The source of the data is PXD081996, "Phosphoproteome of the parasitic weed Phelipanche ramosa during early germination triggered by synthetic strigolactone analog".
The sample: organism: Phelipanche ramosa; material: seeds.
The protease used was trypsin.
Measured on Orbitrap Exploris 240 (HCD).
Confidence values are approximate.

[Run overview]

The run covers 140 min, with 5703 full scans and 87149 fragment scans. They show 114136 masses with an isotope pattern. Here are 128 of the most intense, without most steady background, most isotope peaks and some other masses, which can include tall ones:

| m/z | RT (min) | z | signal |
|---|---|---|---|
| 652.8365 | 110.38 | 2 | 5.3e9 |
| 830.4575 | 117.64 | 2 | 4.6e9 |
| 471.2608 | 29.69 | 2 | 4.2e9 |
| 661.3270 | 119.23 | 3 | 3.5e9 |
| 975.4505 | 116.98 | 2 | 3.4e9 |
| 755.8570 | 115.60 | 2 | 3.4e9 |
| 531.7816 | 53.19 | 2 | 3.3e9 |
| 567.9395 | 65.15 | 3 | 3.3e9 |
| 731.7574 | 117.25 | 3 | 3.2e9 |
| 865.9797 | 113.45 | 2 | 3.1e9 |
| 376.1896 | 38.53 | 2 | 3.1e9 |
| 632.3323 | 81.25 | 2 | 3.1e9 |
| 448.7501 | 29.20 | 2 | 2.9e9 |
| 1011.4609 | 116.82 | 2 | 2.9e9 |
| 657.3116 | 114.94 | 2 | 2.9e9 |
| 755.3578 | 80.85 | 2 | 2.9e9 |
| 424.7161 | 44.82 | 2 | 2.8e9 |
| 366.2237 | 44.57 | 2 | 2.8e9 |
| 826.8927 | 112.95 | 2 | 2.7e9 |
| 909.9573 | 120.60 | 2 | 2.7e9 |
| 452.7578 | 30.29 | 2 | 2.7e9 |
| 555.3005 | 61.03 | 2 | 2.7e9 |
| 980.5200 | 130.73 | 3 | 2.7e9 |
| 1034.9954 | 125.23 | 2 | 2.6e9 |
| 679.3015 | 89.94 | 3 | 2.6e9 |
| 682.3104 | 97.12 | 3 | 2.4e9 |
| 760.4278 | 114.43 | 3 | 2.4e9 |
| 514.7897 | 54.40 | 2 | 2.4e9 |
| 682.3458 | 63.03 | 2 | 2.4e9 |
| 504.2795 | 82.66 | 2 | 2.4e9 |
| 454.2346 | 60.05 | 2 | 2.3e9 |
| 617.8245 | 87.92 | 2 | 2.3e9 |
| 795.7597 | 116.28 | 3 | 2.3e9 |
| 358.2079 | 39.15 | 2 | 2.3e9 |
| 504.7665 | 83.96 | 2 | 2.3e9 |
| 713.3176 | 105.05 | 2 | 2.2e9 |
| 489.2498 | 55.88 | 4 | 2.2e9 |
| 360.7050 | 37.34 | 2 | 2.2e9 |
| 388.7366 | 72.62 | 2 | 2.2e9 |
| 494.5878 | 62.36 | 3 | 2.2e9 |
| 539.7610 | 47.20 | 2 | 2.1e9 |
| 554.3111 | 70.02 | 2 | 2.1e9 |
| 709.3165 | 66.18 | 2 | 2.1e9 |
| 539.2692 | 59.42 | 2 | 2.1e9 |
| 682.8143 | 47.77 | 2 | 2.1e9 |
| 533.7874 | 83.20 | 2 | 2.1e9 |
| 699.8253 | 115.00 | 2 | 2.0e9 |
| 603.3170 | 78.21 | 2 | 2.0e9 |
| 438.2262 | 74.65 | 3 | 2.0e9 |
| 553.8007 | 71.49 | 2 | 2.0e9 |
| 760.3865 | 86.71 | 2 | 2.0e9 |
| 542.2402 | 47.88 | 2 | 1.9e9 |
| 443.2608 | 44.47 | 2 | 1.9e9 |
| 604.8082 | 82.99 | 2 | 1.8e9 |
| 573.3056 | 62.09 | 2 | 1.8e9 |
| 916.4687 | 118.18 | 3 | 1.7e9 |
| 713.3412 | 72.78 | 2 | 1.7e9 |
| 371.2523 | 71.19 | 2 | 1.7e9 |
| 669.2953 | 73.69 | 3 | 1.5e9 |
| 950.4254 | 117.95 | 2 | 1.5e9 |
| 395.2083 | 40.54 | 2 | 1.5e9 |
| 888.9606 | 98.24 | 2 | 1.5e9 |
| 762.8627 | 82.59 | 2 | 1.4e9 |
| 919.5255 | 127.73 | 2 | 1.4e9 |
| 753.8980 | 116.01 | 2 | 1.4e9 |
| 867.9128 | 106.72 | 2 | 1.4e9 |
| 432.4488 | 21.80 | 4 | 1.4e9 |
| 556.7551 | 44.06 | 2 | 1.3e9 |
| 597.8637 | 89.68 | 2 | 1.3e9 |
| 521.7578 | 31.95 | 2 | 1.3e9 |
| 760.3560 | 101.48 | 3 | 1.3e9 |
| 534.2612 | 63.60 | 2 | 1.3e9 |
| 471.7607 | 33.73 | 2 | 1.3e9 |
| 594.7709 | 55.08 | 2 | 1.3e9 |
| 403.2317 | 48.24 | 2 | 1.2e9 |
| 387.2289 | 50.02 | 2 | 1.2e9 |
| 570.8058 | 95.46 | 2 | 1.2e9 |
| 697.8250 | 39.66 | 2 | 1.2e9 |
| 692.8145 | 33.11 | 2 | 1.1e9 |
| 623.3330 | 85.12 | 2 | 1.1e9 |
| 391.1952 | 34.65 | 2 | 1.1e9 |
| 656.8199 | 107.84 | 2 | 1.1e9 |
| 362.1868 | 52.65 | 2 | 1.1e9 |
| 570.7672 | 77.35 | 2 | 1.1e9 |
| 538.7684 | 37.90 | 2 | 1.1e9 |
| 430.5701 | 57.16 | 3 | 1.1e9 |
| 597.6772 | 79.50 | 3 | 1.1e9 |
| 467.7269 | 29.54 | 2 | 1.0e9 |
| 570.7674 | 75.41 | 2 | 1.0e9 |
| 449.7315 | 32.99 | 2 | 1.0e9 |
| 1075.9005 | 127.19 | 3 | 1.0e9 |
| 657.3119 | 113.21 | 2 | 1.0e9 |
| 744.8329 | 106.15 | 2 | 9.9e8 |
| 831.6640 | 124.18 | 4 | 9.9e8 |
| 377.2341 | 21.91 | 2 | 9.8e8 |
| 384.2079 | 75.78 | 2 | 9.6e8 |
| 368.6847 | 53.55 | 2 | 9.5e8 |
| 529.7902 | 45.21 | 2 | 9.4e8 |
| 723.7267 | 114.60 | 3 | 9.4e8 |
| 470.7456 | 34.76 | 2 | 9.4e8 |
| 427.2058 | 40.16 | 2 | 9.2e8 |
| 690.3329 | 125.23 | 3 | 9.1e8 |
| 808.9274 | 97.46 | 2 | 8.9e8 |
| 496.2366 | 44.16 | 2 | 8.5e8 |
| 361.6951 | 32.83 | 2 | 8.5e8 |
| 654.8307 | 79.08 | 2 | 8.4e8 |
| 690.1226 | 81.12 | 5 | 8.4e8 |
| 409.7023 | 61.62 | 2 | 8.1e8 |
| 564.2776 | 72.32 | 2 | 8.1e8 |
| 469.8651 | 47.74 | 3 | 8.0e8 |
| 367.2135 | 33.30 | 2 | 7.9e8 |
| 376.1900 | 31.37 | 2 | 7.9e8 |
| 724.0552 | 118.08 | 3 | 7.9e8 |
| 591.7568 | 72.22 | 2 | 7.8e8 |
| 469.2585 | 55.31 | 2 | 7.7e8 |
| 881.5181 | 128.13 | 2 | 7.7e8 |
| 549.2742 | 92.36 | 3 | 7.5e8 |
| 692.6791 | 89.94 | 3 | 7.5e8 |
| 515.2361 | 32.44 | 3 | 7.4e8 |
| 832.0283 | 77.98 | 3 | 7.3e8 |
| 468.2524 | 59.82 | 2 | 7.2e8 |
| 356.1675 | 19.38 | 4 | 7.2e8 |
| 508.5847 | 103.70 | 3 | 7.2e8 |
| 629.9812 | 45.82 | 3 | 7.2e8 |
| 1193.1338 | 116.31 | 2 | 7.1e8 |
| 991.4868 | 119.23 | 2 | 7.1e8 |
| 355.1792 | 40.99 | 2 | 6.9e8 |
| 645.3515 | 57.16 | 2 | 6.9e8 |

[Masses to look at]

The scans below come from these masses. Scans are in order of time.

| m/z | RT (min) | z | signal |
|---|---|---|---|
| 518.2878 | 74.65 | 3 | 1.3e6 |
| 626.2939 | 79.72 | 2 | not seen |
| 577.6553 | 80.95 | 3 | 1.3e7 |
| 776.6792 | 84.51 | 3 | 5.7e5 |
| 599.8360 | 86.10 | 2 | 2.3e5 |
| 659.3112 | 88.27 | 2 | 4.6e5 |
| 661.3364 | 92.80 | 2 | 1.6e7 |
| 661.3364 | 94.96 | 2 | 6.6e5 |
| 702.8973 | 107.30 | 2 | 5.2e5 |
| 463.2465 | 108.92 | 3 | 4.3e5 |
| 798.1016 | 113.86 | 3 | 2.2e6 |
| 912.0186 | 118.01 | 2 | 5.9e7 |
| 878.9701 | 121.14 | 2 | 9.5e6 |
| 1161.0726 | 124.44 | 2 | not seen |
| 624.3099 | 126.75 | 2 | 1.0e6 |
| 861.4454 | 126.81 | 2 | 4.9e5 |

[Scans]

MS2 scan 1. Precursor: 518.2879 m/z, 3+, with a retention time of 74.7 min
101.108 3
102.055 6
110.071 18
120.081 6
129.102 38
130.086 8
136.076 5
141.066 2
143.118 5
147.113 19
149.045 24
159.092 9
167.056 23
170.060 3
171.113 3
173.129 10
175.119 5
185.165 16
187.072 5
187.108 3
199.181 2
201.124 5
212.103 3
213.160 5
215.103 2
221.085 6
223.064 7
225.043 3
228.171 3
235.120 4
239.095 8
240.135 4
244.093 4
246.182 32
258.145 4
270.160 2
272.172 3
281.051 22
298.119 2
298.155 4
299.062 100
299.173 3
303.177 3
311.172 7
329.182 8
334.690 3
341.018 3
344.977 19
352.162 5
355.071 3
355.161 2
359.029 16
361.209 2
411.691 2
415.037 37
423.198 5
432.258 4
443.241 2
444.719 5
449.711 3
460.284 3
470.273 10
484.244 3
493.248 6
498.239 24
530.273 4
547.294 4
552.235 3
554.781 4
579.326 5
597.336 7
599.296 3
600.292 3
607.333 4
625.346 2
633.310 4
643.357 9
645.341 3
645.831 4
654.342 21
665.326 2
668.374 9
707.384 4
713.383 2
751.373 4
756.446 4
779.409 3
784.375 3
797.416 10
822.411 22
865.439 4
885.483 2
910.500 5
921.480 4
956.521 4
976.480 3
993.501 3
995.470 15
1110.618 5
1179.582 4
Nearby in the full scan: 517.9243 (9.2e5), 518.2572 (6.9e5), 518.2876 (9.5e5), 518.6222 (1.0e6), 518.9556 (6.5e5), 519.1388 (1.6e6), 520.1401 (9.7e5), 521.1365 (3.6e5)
Ion assignments:
147.113 → y1 +K
246.182 → y2 +V
361.209 → y3 +D
597.336 → y5 +HV
299.173 → y5++
668.374 → y6 +A
334.690 → y6++
797.416 → y7 +E
910.500 → y8 +I
1110.618 → y10 +SL
443.241 → b3 +KWQ
530.273 → b4 +S
643.357 → b5 +L
756.446 → b6 +I
885.483 → b7 +E
956.521 → b8 +A
547.294 → b9++ +H
654.342 → b11++ +VD
129.102 → y1-H2O
130.086 → y1-NH3
228.171 → y2-H2O
579.326 → y5-H2O
779.409 → y7-H2O
298.155 → b2-NH3
625.346 → b5-H2O
645.341 → b11-H2O++
645.831 → b11-NH3++
101.108 → a1
311.172 → int(QSL-H2O)
329.182 → int(QSL)
352.162 → int(HVD)
423.198 → int(AHVD)
102.055 → E immonium
110.071 → H immonium
159.092 → W immonium
Potential peptides:
* KWQSLIEAHVDVK, 99%

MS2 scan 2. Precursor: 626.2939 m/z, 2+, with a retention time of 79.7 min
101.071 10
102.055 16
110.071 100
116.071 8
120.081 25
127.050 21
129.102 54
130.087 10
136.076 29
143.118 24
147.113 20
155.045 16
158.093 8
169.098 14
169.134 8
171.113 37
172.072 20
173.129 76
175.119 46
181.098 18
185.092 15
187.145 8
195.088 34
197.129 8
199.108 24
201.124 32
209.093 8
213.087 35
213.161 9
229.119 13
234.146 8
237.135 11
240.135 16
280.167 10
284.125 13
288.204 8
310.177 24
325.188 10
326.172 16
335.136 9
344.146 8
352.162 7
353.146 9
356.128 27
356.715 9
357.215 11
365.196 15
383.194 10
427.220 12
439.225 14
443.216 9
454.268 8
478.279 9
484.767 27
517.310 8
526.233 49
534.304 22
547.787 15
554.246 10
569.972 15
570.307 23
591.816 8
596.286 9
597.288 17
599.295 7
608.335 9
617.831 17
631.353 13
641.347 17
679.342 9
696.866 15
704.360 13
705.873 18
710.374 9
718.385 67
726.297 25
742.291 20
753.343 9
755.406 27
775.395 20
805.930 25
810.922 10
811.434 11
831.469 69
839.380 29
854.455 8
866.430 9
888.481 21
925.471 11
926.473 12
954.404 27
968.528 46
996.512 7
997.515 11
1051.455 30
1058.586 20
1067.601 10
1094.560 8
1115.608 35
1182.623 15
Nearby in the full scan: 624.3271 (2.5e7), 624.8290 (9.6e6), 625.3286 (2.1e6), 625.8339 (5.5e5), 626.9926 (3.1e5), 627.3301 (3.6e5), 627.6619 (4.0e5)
Ion assignments:
147.113 → y1 +K
310.177 → y2 +Y
554.246 → y4 +ED
726.297 → y6 +GD
839.380 → y7 +L
954.404 → y8 +D
1051.455 → y9 +P
526.233 → y9++
201.124 → b2 +SL
129.102 → y1-H2O
130.087 → y1-NH3
280.167 → b3-H2O
173.129 → a2
102.055 → E immonium
136.076 → Y immonium
Potential peptides:
* SLPDLGDEDYK, 98%

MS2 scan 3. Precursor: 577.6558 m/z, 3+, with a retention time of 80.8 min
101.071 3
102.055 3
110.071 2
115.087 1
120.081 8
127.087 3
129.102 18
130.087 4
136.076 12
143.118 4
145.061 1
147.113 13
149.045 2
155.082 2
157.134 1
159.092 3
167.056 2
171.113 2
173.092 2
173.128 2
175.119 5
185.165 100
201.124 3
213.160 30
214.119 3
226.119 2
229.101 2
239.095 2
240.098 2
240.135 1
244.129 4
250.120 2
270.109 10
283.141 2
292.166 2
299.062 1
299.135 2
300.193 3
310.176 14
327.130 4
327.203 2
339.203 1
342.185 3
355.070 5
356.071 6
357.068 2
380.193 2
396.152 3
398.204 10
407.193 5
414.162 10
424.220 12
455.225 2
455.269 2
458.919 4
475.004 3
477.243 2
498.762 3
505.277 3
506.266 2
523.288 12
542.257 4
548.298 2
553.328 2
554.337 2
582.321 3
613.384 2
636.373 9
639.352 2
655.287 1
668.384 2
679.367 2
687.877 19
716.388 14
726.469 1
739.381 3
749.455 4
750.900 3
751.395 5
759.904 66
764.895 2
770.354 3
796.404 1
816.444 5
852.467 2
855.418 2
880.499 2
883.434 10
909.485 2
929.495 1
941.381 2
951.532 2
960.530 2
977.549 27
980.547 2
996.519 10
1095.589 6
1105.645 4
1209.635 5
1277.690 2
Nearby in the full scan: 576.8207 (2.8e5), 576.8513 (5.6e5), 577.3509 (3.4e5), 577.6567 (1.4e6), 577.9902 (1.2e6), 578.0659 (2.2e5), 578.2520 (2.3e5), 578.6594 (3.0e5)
Ion assignments:
147.113 → y1 +K
310.176 → y2 +Y
424.220 → y3 +N
523.288 → y4 +V
636.373 → y5 +I
749.455 → y6 +I
880.499 → y7 +M
977.549 → y8 +P
1105.645 → y9 +K
553.328 → y9++
1277.690 → y11 +GD
639.352 → y11++
687.877 → y12++ +P
716.388 → y13++ +G
201.124 → b2 +VT
129.102 → y1-H2O
130.087 → y1-NH3
292.166 → y2-H2O
407.193 → y3-NH3
505.277 → y4-H2O
506.266 → y4-NH3
960.530 → y8-NH3
679.367 → y12-NH3++
173.128 → a2
270.109 → int(PGD)
327.130 → int(GPGD)
327.203 → int(IVN)
342.185 → int(PMI)
398.204 → int(PGDK)
455.269 → int(PMII)
554.337 → int(PMIIV)
668.384 → int(PMIIVN)
136.076 → Y immonium
Potential peptides:
* VTPGPGDKPMIIVNYK with an M+2 precursor, 99%

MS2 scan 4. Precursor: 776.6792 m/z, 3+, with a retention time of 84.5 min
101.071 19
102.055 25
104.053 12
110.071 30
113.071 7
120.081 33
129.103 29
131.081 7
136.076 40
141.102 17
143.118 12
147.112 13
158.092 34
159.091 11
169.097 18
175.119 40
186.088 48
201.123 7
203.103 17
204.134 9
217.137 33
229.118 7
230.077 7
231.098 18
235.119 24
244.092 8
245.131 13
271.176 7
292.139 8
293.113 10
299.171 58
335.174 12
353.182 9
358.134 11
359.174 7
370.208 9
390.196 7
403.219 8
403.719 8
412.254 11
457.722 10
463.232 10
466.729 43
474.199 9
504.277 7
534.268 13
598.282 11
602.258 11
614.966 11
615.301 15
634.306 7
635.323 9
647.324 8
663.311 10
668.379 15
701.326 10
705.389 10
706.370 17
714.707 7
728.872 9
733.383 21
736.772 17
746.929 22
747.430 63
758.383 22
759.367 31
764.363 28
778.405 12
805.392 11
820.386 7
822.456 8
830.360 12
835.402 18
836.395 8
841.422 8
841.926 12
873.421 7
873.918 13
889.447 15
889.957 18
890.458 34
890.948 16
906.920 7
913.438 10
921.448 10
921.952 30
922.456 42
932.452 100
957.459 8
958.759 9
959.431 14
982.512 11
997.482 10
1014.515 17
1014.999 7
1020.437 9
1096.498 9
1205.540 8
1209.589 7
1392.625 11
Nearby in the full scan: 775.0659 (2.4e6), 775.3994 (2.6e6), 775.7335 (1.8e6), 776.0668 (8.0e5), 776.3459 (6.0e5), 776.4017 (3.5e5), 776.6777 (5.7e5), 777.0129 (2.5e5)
Ion assignments:
147.112 → y1 +K
204.134 → y2 +G
335.174 → y3 +M
463.232 → y4 +Q
534.268 → y5 +A
663.311 → y6 +E
764.363 → y7 +T
835.402 → y8 +A
932.452 → y9 +P
466.729 → y9++
245.131 → b2 +ML
359.174 → b3 +N
474.199 → b4 +D
602.258 → b6 +GA
701.326 → b7 +V
830.360 → b8 +E
129.103 → y1-H2O
457.722 → y9-H2O++
217.137 → a2
244.092 → int(DGA)
358.134 → int(NDGA)
598.282 → int(PATEAQ)
101.071 → Q immonium
102.055 → E immonium
104.053 → M immonium
136.076 → Y immonium
Potential peptides:
* MLNDGAVEYEDGVPATEAQMGK with an M+3 precursor, 90%

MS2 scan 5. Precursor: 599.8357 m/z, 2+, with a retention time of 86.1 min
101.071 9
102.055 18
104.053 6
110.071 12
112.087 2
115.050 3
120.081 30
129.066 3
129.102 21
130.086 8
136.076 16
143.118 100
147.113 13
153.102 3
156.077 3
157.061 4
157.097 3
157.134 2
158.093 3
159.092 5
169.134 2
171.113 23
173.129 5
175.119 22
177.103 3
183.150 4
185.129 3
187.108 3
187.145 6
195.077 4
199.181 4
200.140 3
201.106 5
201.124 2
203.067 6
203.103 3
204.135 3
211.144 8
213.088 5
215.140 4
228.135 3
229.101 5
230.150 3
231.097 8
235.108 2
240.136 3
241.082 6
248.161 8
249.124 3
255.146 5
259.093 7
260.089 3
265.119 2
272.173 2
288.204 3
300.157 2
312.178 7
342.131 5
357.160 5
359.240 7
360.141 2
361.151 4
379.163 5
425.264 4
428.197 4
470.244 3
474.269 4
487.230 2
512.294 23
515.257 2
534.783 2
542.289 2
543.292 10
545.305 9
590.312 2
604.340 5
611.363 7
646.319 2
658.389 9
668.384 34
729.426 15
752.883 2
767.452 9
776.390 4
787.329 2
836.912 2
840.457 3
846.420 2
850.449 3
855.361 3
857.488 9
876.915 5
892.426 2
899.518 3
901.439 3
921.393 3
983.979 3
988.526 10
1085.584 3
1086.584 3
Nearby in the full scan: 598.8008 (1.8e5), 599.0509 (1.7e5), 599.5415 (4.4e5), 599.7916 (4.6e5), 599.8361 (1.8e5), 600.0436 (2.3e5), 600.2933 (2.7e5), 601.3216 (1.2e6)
Ion assignments:
175.119 → y1 +R
288.204 → y2 +L
359.240 → y3 +A
474.269 → y4 +N(deam)
545.305 → y5 +A
658.389 → y6 +I
729.426 → y7 +A
857.488 → y8 +Q
988.526 → y9 +M
1085.584 → y10 +P
543.292 → y10++
211.144 → b2 +IP
470.244 → b4 +MQ
158.093 → y1-NH3
840.457 → y8-NH3
534.783 → y10-NH3++
183.150 → a2
101.071 → Q immonium
104.053 → M immonium
112.087 → R-NH3 immonium
1086.584 → y10 isotope
Potential peptides:
* IPMQAIAN(deam)ALR, 99%

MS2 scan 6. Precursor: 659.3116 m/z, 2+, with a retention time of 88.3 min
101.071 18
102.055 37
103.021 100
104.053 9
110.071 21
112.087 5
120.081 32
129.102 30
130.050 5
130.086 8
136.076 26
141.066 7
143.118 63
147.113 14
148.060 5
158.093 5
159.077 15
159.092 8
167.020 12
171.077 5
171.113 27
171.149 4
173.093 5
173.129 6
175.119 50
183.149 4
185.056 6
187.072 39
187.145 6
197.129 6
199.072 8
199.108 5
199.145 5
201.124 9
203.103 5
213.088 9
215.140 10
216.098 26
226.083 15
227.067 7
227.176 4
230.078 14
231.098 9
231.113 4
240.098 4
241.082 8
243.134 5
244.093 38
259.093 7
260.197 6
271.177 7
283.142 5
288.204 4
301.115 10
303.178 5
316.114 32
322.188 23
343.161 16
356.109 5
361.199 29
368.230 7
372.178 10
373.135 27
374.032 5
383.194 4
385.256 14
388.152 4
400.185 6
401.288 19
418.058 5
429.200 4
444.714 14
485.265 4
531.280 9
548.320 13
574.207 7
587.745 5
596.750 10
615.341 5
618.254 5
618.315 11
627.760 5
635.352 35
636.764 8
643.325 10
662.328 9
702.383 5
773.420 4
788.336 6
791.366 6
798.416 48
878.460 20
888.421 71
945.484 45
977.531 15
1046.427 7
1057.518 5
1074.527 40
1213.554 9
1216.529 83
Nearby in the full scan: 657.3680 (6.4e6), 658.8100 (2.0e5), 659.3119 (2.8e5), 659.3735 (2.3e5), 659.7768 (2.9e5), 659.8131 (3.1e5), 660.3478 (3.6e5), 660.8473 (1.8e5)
Ion assignments:
175.119 → y1 +R
288.204 → y2 +L
385.256 → y3 +P
548.320 → y4 +Y
635.352 → y5 +S
798.416 → y6 +Y
945.484 → y7 +F
1074.527 → y8 +E
244.093 → b2 +NE
373.135 → b3 +E
158.093 → y1-NH3
271.177 → y2-NH3
368.230 → y3-NH3
226.083 → b2-H2O
227.067 → b2-NH3
356.109 → b3-NH3
216.098 → a2
102.055 → E immonium
112.087 → R-NH3 immonium
120.081 → F immonium
136.076 → Y immonium
Potential peptides:
* NEEFYSYPLR, 99%

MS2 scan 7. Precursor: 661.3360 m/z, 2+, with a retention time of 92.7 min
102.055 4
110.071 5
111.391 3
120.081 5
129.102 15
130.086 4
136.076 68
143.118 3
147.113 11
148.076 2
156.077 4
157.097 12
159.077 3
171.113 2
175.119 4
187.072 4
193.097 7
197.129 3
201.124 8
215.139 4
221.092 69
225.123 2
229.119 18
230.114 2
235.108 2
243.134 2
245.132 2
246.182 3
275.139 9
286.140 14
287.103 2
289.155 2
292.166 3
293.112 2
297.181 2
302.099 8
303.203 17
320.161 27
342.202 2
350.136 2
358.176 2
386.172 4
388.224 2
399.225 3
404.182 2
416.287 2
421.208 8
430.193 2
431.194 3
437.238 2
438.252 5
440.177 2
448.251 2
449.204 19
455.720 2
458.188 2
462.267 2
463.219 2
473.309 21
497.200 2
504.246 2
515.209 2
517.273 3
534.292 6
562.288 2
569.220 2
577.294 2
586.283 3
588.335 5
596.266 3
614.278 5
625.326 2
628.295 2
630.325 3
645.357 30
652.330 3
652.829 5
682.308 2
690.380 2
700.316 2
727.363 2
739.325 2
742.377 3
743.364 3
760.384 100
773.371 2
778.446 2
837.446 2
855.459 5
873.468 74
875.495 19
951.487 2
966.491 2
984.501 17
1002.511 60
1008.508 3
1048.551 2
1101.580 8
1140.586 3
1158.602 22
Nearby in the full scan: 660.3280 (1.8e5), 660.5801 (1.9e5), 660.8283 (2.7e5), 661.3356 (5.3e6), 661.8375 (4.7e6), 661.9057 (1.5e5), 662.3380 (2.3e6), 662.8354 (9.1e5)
Ion assignments:
147.113 → y1 +K
246.182 → y2 +V
303.203 → y3 +G
416.287 → y4 +L
473.309 → y5 +G
588.335 → y6 +D
645.357 → y7 +G
760.384 → y8 +D
873.468 → y9 +L
437.238 → y9++
1002.511 → y10 +E
1101.580 → y11 +V
1158.602 → y12 +G
221.092 → b2 +YG
320.161 → b3 +V
449.204 → b4 +E
562.288 → b5 +L
129.102 → y1-H2O
130.086 → y1-NH3
742.377 → y8-H2O
743.364 → y8-NH3
855.459 → y9-H2O
984.501 → y10-H2O
1140.586 → y12-H2O
431.194 → b4-H2O
193.097 → a2
292.166 → a3
421.208 → a4
534.292 → a5
652.330 → precursor-H2O++
652.829 → precursor-NH3++
143.118 → int(GL-CO)
157.097 → int(GV)
171.113 → int(GL)
201.124 → int(VE-CO)
215.139 → int(EL-CO)
225.123 → int(EL-H2O)
229.119 → int(VE)
243.134 → int(EL)
286.140 → int(GVE)
342.202 → int(VEL)
399.225 → int(GVEL)
102.055 → E immonium
136.076 → Y immonium
Potential peptides:
* YGVELDGDGLGVK, 99%

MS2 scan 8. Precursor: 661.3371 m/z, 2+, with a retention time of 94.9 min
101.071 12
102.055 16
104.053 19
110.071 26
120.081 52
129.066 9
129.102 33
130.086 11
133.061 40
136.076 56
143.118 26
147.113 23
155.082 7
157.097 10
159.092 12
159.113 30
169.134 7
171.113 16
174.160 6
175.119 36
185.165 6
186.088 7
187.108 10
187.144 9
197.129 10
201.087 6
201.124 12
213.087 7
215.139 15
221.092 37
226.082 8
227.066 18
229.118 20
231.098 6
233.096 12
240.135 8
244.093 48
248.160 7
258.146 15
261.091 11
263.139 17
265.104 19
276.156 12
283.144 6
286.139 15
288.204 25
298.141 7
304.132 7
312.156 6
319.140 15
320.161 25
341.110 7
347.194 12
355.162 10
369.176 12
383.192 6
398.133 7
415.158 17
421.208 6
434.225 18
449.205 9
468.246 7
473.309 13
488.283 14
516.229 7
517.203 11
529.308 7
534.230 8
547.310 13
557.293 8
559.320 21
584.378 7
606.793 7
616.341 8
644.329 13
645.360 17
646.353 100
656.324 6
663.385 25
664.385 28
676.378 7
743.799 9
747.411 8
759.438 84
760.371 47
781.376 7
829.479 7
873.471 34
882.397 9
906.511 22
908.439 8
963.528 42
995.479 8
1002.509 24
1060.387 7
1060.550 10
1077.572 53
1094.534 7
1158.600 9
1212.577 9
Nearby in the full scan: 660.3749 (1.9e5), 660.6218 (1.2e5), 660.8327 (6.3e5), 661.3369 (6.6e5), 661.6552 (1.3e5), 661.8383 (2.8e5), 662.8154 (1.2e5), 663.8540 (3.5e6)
The same precursor as scan 7, but 2 min later. The peaks in common include scan 7's b3, b4, y1, y5, y7, y9, y10 and y12.
Ion assignments:
147.113 → y1 +K
473.309 → y5
645.360 → y7 +GD
873.471 → y9 +LD
1002.509 → y10 +E
1158.600 → y12 +GV
221.092 → b2 +YG
320.161 → b3 +V
449.205 → b4 +E
129.102 → y1-H2O
130.086 → y1-NH3
421.208 → a4
102.055 → E immonium
136.076 → Y immonium
Potential peptides:
* YGVELDGDGLGVK, 98%
Likely also present: DQNGFISAAELR, charge 2, m/z 660.83; its peaks: y1 175.119, b2 244.093, y2 288.204, b4 415.158, y4 488.283, y5 559.320, y6 646.353, y7 759.438, y8 906.511, y9 963.528, y10 1077.572

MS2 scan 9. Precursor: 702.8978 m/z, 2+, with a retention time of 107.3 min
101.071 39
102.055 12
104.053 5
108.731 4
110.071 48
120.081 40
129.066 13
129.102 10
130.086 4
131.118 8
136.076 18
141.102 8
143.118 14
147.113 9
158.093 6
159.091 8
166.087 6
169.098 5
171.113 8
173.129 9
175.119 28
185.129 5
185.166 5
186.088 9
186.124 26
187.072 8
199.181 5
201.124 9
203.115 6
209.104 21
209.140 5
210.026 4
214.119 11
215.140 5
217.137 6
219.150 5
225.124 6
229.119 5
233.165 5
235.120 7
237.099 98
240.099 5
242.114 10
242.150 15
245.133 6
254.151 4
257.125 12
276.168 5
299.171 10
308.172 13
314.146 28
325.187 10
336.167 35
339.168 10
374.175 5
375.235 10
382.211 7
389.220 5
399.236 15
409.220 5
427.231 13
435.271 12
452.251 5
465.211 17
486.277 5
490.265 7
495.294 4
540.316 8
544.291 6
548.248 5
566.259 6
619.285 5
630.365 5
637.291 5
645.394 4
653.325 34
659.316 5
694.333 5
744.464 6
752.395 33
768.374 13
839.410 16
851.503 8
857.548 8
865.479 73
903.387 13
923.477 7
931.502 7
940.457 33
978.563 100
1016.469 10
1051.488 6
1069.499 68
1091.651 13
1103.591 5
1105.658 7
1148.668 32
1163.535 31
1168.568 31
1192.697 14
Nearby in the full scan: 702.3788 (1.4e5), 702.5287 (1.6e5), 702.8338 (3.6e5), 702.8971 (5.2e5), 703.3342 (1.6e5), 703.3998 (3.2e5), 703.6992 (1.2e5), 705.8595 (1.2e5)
Ion assignments:
175.119 → y1 +R
276.168 → y2 +T
375.235 → y3 +V
490.265 → y4 +D
653.325 → y5 +Y
752.395 → y6 +V
865.479 → y7 +L
978.563 → y8 +I
1091.651 → y9 +I
1148.668 → y10 +G
129.066 → b2 +GA
257.125 → b3 +Q
314.146 → b4 +G
427.231 → b5 +I
540.316 → b6 +I
158.093 → y1-NH3
240.099 → b3-NH3
409.220 → b5-H2O
101.071 → a2
399.236 → a5
299.171 → int(QGI)
136.076 → Y immonium
Potential peptides:
* GAQGIILVYDVTR, 99%

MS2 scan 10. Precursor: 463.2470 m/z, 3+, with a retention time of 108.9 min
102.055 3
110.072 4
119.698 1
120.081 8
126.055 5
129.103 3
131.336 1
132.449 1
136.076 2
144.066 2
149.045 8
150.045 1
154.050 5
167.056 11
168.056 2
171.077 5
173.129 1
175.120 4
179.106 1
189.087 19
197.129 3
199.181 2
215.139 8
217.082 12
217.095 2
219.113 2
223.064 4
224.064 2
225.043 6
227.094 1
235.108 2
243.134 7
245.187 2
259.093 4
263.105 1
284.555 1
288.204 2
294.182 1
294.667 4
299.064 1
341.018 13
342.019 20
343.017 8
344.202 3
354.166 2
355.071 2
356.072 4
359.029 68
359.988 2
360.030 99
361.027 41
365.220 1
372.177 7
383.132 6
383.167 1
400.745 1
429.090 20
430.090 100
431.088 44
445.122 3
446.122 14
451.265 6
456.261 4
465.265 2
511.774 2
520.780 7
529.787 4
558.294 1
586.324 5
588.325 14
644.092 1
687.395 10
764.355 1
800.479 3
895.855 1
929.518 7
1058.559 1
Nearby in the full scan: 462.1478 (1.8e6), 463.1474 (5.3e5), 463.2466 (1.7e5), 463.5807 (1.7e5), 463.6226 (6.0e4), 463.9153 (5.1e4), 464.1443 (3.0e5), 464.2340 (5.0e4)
Ion assignments:
175.120 → y1 +R
288.204 → y2 +L
451.265 → y3 +Y
588.325 → y4 +H
294.667 → y4++
687.395 → y5 +V
344.202 → y5++
800.479 → y6 +I
400.745 → y6++
929.518 → y7 +E
465.265 → y7++
1058.559 → y8 +E
529.787 → y8++
586.324 → y9++ +L
217.082 → b2 +SE
456.261 → y7-H2O++
520.780 → y8-H2O++
189.087 → a2
102.055 → E immonium
110.072 → H immonium
136.076 → Y immonium
Potential peptides:
* SELEEIVHYLR, 99%

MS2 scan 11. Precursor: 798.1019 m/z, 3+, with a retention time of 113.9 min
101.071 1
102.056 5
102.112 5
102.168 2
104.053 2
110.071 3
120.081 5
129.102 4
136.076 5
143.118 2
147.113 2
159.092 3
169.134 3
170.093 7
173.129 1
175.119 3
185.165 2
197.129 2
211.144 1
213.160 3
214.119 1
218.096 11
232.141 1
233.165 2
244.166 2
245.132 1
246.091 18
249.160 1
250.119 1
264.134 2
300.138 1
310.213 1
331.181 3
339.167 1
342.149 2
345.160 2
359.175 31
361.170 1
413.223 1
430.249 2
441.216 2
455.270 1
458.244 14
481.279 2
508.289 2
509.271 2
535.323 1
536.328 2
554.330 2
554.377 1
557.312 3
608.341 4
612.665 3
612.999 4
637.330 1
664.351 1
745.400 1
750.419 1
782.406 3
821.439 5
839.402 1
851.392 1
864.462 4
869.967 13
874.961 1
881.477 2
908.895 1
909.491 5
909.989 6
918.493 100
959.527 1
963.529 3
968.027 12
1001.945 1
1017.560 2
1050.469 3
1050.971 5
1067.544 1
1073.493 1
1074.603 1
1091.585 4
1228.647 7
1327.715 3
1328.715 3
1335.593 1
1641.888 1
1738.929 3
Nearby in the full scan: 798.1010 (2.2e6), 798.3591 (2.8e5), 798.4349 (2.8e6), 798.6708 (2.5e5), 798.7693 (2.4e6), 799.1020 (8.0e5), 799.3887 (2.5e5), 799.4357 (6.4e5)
Ion assignments:
175.119 → y1 +R
232.141 → y2 +G
508.289 → y4 +YL
637.330 → y5 +E
750.419 → y6 +L
864.462 → y7 +N
963.529 → y8 +V
1091.585 → y9 +Q
1228.647 → y10 +H
1327.715 → y11 +V
821.439 → y15++
1738.929 → y16 +P
869.967 → y16++
918.493 → y17++ +P
968.027 → y18++ +V
1017.560 → y19++ +V
246.091 → b2 +NM
359.175 → b3 +L
458.244 → b4 +V
557.312 → b5 +V
909.491 → y17-H2O++
342.149 → b3-NH3
441.216 → b4-NH3
218.096 → a2
331.181 → a3
430.249 → a4
169.134 → int(VP-CO)
185.165 → int(LV-CO)
197.129 → int(VP)
213.160 → int(LV)
214.119 → int(VN)
245.132 → int(ML)
339.167 → int(PPGS)
509.271 → int(PPGSGI)
101.071 → Q immonium
102.056 → E immonium
104.053 → M immonium
110.071 → H immonium
136.076 → Y immonium
909.989 → y17-H2O++ isotope
1328.715 → y11 isotope
Potential peptides:
* NMLVVPPGSGIVHQVNLEYLGR, 99%

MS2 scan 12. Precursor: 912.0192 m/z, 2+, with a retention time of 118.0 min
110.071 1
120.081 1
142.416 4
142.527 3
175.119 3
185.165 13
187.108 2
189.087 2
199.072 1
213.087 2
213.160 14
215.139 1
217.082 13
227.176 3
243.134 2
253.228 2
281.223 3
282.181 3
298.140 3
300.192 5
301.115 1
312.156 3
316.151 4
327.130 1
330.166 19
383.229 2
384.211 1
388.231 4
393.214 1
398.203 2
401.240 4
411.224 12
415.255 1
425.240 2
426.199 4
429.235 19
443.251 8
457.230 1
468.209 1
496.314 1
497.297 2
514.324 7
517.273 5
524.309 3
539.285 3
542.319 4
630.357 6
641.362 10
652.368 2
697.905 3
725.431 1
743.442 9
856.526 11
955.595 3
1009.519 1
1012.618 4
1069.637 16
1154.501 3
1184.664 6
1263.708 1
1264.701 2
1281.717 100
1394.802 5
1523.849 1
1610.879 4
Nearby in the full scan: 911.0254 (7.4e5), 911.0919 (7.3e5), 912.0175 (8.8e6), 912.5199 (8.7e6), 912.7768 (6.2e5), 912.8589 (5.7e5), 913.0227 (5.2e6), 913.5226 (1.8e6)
Ion assignments:
175.119 → y1 +R
388.231 → y3 +NV
517.273 → y4 +E
630.357 → y5 +L
743.442 → y6 +L
856.526 → y7 +L
955.595 → y8 +V
1012.618 → y9 +G
1069.637 → y10 +G
1610.879 → y15
213.160 → b2 +LV
725.431 → y6-H2O
185.165 → a2
300.192 → a3
298.140 → int(DSL-H2O)
316.151 → int(DSL)
Potential peptides:
* LVDSLPEGGVLLLENVR, 55%
* LVSDLPEGGVLLLENVR, 40%

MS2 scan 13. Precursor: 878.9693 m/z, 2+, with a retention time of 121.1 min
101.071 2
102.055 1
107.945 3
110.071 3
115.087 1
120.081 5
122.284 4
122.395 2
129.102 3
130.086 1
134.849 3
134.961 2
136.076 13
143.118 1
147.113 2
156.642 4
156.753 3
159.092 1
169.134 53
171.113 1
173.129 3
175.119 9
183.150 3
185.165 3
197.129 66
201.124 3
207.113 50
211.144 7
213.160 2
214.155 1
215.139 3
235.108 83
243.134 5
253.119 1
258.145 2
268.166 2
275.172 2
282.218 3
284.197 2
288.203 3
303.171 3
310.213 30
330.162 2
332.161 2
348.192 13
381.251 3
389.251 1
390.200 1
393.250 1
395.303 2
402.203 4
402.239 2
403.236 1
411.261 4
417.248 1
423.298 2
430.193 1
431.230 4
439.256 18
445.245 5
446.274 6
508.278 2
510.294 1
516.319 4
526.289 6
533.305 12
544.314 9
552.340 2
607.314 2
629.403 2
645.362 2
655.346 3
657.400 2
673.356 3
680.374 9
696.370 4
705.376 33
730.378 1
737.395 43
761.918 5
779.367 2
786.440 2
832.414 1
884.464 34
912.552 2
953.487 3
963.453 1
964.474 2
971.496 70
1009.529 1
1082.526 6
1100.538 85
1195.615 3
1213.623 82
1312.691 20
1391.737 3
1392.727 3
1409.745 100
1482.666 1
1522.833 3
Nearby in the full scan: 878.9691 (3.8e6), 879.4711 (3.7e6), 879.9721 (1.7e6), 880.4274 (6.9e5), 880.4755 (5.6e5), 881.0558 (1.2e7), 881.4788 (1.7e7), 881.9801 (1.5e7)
Ion assignments: no assignments
Potential peptides: no peptide assigned

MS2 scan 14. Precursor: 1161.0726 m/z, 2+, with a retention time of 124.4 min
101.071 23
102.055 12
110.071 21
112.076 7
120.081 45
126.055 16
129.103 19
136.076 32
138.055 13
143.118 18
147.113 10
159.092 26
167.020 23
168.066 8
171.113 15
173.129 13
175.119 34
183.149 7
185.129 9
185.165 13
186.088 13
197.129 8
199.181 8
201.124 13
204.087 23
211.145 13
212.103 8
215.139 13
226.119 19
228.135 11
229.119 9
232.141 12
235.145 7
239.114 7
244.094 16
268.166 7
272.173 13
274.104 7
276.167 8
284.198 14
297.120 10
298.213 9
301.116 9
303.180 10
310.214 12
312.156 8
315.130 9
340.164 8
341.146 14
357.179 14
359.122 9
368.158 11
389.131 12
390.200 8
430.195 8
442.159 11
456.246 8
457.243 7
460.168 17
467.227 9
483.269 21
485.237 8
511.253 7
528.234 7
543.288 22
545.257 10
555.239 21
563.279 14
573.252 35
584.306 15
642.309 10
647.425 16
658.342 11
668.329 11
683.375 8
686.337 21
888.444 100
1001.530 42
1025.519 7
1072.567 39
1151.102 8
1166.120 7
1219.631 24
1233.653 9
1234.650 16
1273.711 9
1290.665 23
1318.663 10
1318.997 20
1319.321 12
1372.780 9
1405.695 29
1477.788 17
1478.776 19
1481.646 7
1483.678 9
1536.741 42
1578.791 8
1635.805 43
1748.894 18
Ion assignments:
175.119 → y1 +R
276.167 → y2 +T
563.279 → y5 +GTE
888.444 → y8 +PVE
1001.530 → y9 +L
1072.567 → y10 +A
1219.631 → y11 +F
1290.665 → y12 +A
1405.695 → y13 +D
1536.741 → y14 +M
1635.805 → y15 +V
1748.894 → y16 +I
274.104 → b3 +TDG
389.131 → b4 +D
460.168 → b5 +A
573.252 → b6 +I
686.337 → b7 +I
442.159 → b5-H2O
555.239 → b6-H2O
668.329 → b7-H2O
545.257 → a6
658.342 → a7
244.094 → int(GDA)
298.213 → int(AII)
310.214 → int(LPV)
357.179 → int(GDAI)
359.122 → int(DGDA)
102.055 → E immonium
120.081 → F immonium
Potential peptides:
* TDGDAIIVMDAFALPVEGTETR, 99%

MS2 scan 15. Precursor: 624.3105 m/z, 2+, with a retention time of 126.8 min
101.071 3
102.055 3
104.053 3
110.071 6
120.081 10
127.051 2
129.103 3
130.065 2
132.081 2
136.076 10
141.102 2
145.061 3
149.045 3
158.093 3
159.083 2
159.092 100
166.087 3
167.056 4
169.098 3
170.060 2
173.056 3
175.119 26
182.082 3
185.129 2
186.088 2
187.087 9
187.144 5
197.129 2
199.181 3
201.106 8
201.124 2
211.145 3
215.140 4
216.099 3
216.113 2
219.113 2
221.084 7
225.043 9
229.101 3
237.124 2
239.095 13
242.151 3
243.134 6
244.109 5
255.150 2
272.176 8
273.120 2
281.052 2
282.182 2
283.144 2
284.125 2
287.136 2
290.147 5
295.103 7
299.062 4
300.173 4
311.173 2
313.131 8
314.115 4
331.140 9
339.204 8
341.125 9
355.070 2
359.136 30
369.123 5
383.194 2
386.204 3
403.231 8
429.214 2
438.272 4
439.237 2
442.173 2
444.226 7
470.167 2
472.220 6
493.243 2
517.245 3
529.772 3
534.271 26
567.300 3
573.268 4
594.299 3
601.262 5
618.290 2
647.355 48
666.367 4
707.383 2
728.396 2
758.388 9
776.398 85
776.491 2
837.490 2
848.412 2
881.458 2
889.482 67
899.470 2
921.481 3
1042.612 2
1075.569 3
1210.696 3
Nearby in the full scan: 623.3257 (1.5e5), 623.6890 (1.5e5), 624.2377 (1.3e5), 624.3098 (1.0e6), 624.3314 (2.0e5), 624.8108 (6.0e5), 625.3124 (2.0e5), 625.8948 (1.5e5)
Ion assignments:
175.119 → y1 +R
290.147 → y2 +D
403.231 → y3 +L
534.271 → y4 +M
647.355 → y5 +I
776.398 → y6 +E
889.482 → y7 +L
1075.569 → y8 +W
173.056 → b2 +DG
359.136 → b3 +W
472.220 → b4 +L
601.262 → b5 +E
158.093 → y1-NH3
273.120 → y2-NH3
386.204 → y3-NH3
517.245 → y4-NH3
758.388 → y6-H2O
529.772 → y8-NH3++
341.125 → b3-H2O
145.061 → a2
331.140 → a3
444.226 → a4
573.268 → a5
215.140 → int(LE-CO)
216.113 → int(GW-CO)
243.134 → int(LE)
244.109 → int(GW)
272.176 → int(WL-CO)
300.173 → int(WL)
429.214 → int(WLE)
102.055 → E immonium
104.053 → M immonium
159.092 → W immonium
Potential peptides:
* DGWLEIMLDR, 99%

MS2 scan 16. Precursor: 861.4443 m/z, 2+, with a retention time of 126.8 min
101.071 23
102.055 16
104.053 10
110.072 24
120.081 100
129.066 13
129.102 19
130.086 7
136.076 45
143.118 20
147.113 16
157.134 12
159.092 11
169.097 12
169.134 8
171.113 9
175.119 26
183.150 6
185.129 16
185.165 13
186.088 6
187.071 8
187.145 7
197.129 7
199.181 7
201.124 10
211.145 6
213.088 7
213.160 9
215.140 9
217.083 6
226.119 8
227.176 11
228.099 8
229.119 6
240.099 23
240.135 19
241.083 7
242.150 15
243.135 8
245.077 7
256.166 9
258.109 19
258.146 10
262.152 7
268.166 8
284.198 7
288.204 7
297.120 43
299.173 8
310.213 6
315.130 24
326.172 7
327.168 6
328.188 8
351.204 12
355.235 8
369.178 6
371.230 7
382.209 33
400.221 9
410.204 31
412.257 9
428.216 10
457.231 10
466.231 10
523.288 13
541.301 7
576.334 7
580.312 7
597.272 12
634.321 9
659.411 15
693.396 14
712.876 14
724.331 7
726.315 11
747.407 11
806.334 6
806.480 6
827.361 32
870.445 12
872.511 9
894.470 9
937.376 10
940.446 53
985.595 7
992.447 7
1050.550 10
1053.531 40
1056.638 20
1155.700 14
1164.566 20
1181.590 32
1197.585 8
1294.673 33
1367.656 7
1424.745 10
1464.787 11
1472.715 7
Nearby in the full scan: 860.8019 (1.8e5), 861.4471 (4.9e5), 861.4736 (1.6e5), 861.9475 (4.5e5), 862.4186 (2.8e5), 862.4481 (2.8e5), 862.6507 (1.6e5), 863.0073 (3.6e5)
Ion assignments:
147.113 → y1 +K
351.204 → y3 +GF
466.231 → y4 +D
597.272 → y5 +M
726.315 → y6 +E
827.361 → y7 +T
940.446 → y8 +L
1053.531 → y9 +I
1181.590 → y10 +Q
1294.673 → y11 +L
1464.787 → y13 +GL
258.109 → b2 +EQ
315.130 → b3 +G
428.216 → b4 +L
541.301 → b5 +L
129.102 → y1-H2O
130.086 → y1-NH3
1164.566 → y10-NH3
240.099 → b2-H2O
241.083 → b2-NH3
297.120 → b3-H2O
410.204 → b4-H2O
523.288 → b5-H2O
102.055 → a1
400.221 → a4
143.118 → int(GL-CO)
171.113 → int(GL)
186.088 → int(QG)
187.145 → int(LT-CO)
197.129 → int(LT-H2O)
199.181 → int(LL-CO)
215.140 → int(LT)
227.176 → int(LL)
242.150 → int(LQ)
284.198 → int(GLL)
299.173 → int(QGL)
355.235 → int(LLQ)
412.257 → int(QGLL)
101.071 → Q immonium
104.053 → M immonium
120.081 → F immonium
Potential peptides:
* EQGLLQILTEMDGFK, 99%

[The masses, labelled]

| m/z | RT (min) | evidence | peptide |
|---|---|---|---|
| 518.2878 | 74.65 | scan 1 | KWQSLIEAHVDVK |
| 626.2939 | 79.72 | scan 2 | SLPDLGDEDYK |
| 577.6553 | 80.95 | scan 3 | VTPGPGDKPMIIVNYK with an M+2 precursor |
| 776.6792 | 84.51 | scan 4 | MLNDGAVEYEDGVPATEAQMGK with an M+3 precursor |
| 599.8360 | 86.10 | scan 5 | IPMQAIAN(deam)ALR |
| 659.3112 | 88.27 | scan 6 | NEEFYSYPLR |
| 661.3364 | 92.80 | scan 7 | YGVELDGDGLGVK |
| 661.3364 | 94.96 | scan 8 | YGVELDGDGLGVK |
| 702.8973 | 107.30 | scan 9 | GAQGIILVYDVTR |
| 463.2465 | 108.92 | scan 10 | SELEEIVHYLR |
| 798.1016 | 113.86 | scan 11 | NMLVVPPGSGIVHQVNLEYLGR |
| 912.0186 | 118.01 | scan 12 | LVDSLPEGGVLLLENVR (uncertain) |
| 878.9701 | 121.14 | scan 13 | unassigned |
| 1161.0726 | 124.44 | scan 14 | TDGDAIIVMDAFALPVEGTETR |
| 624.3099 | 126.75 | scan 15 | DGWLEIMLDR |
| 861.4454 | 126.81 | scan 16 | EQGLLQILTEMDGFK |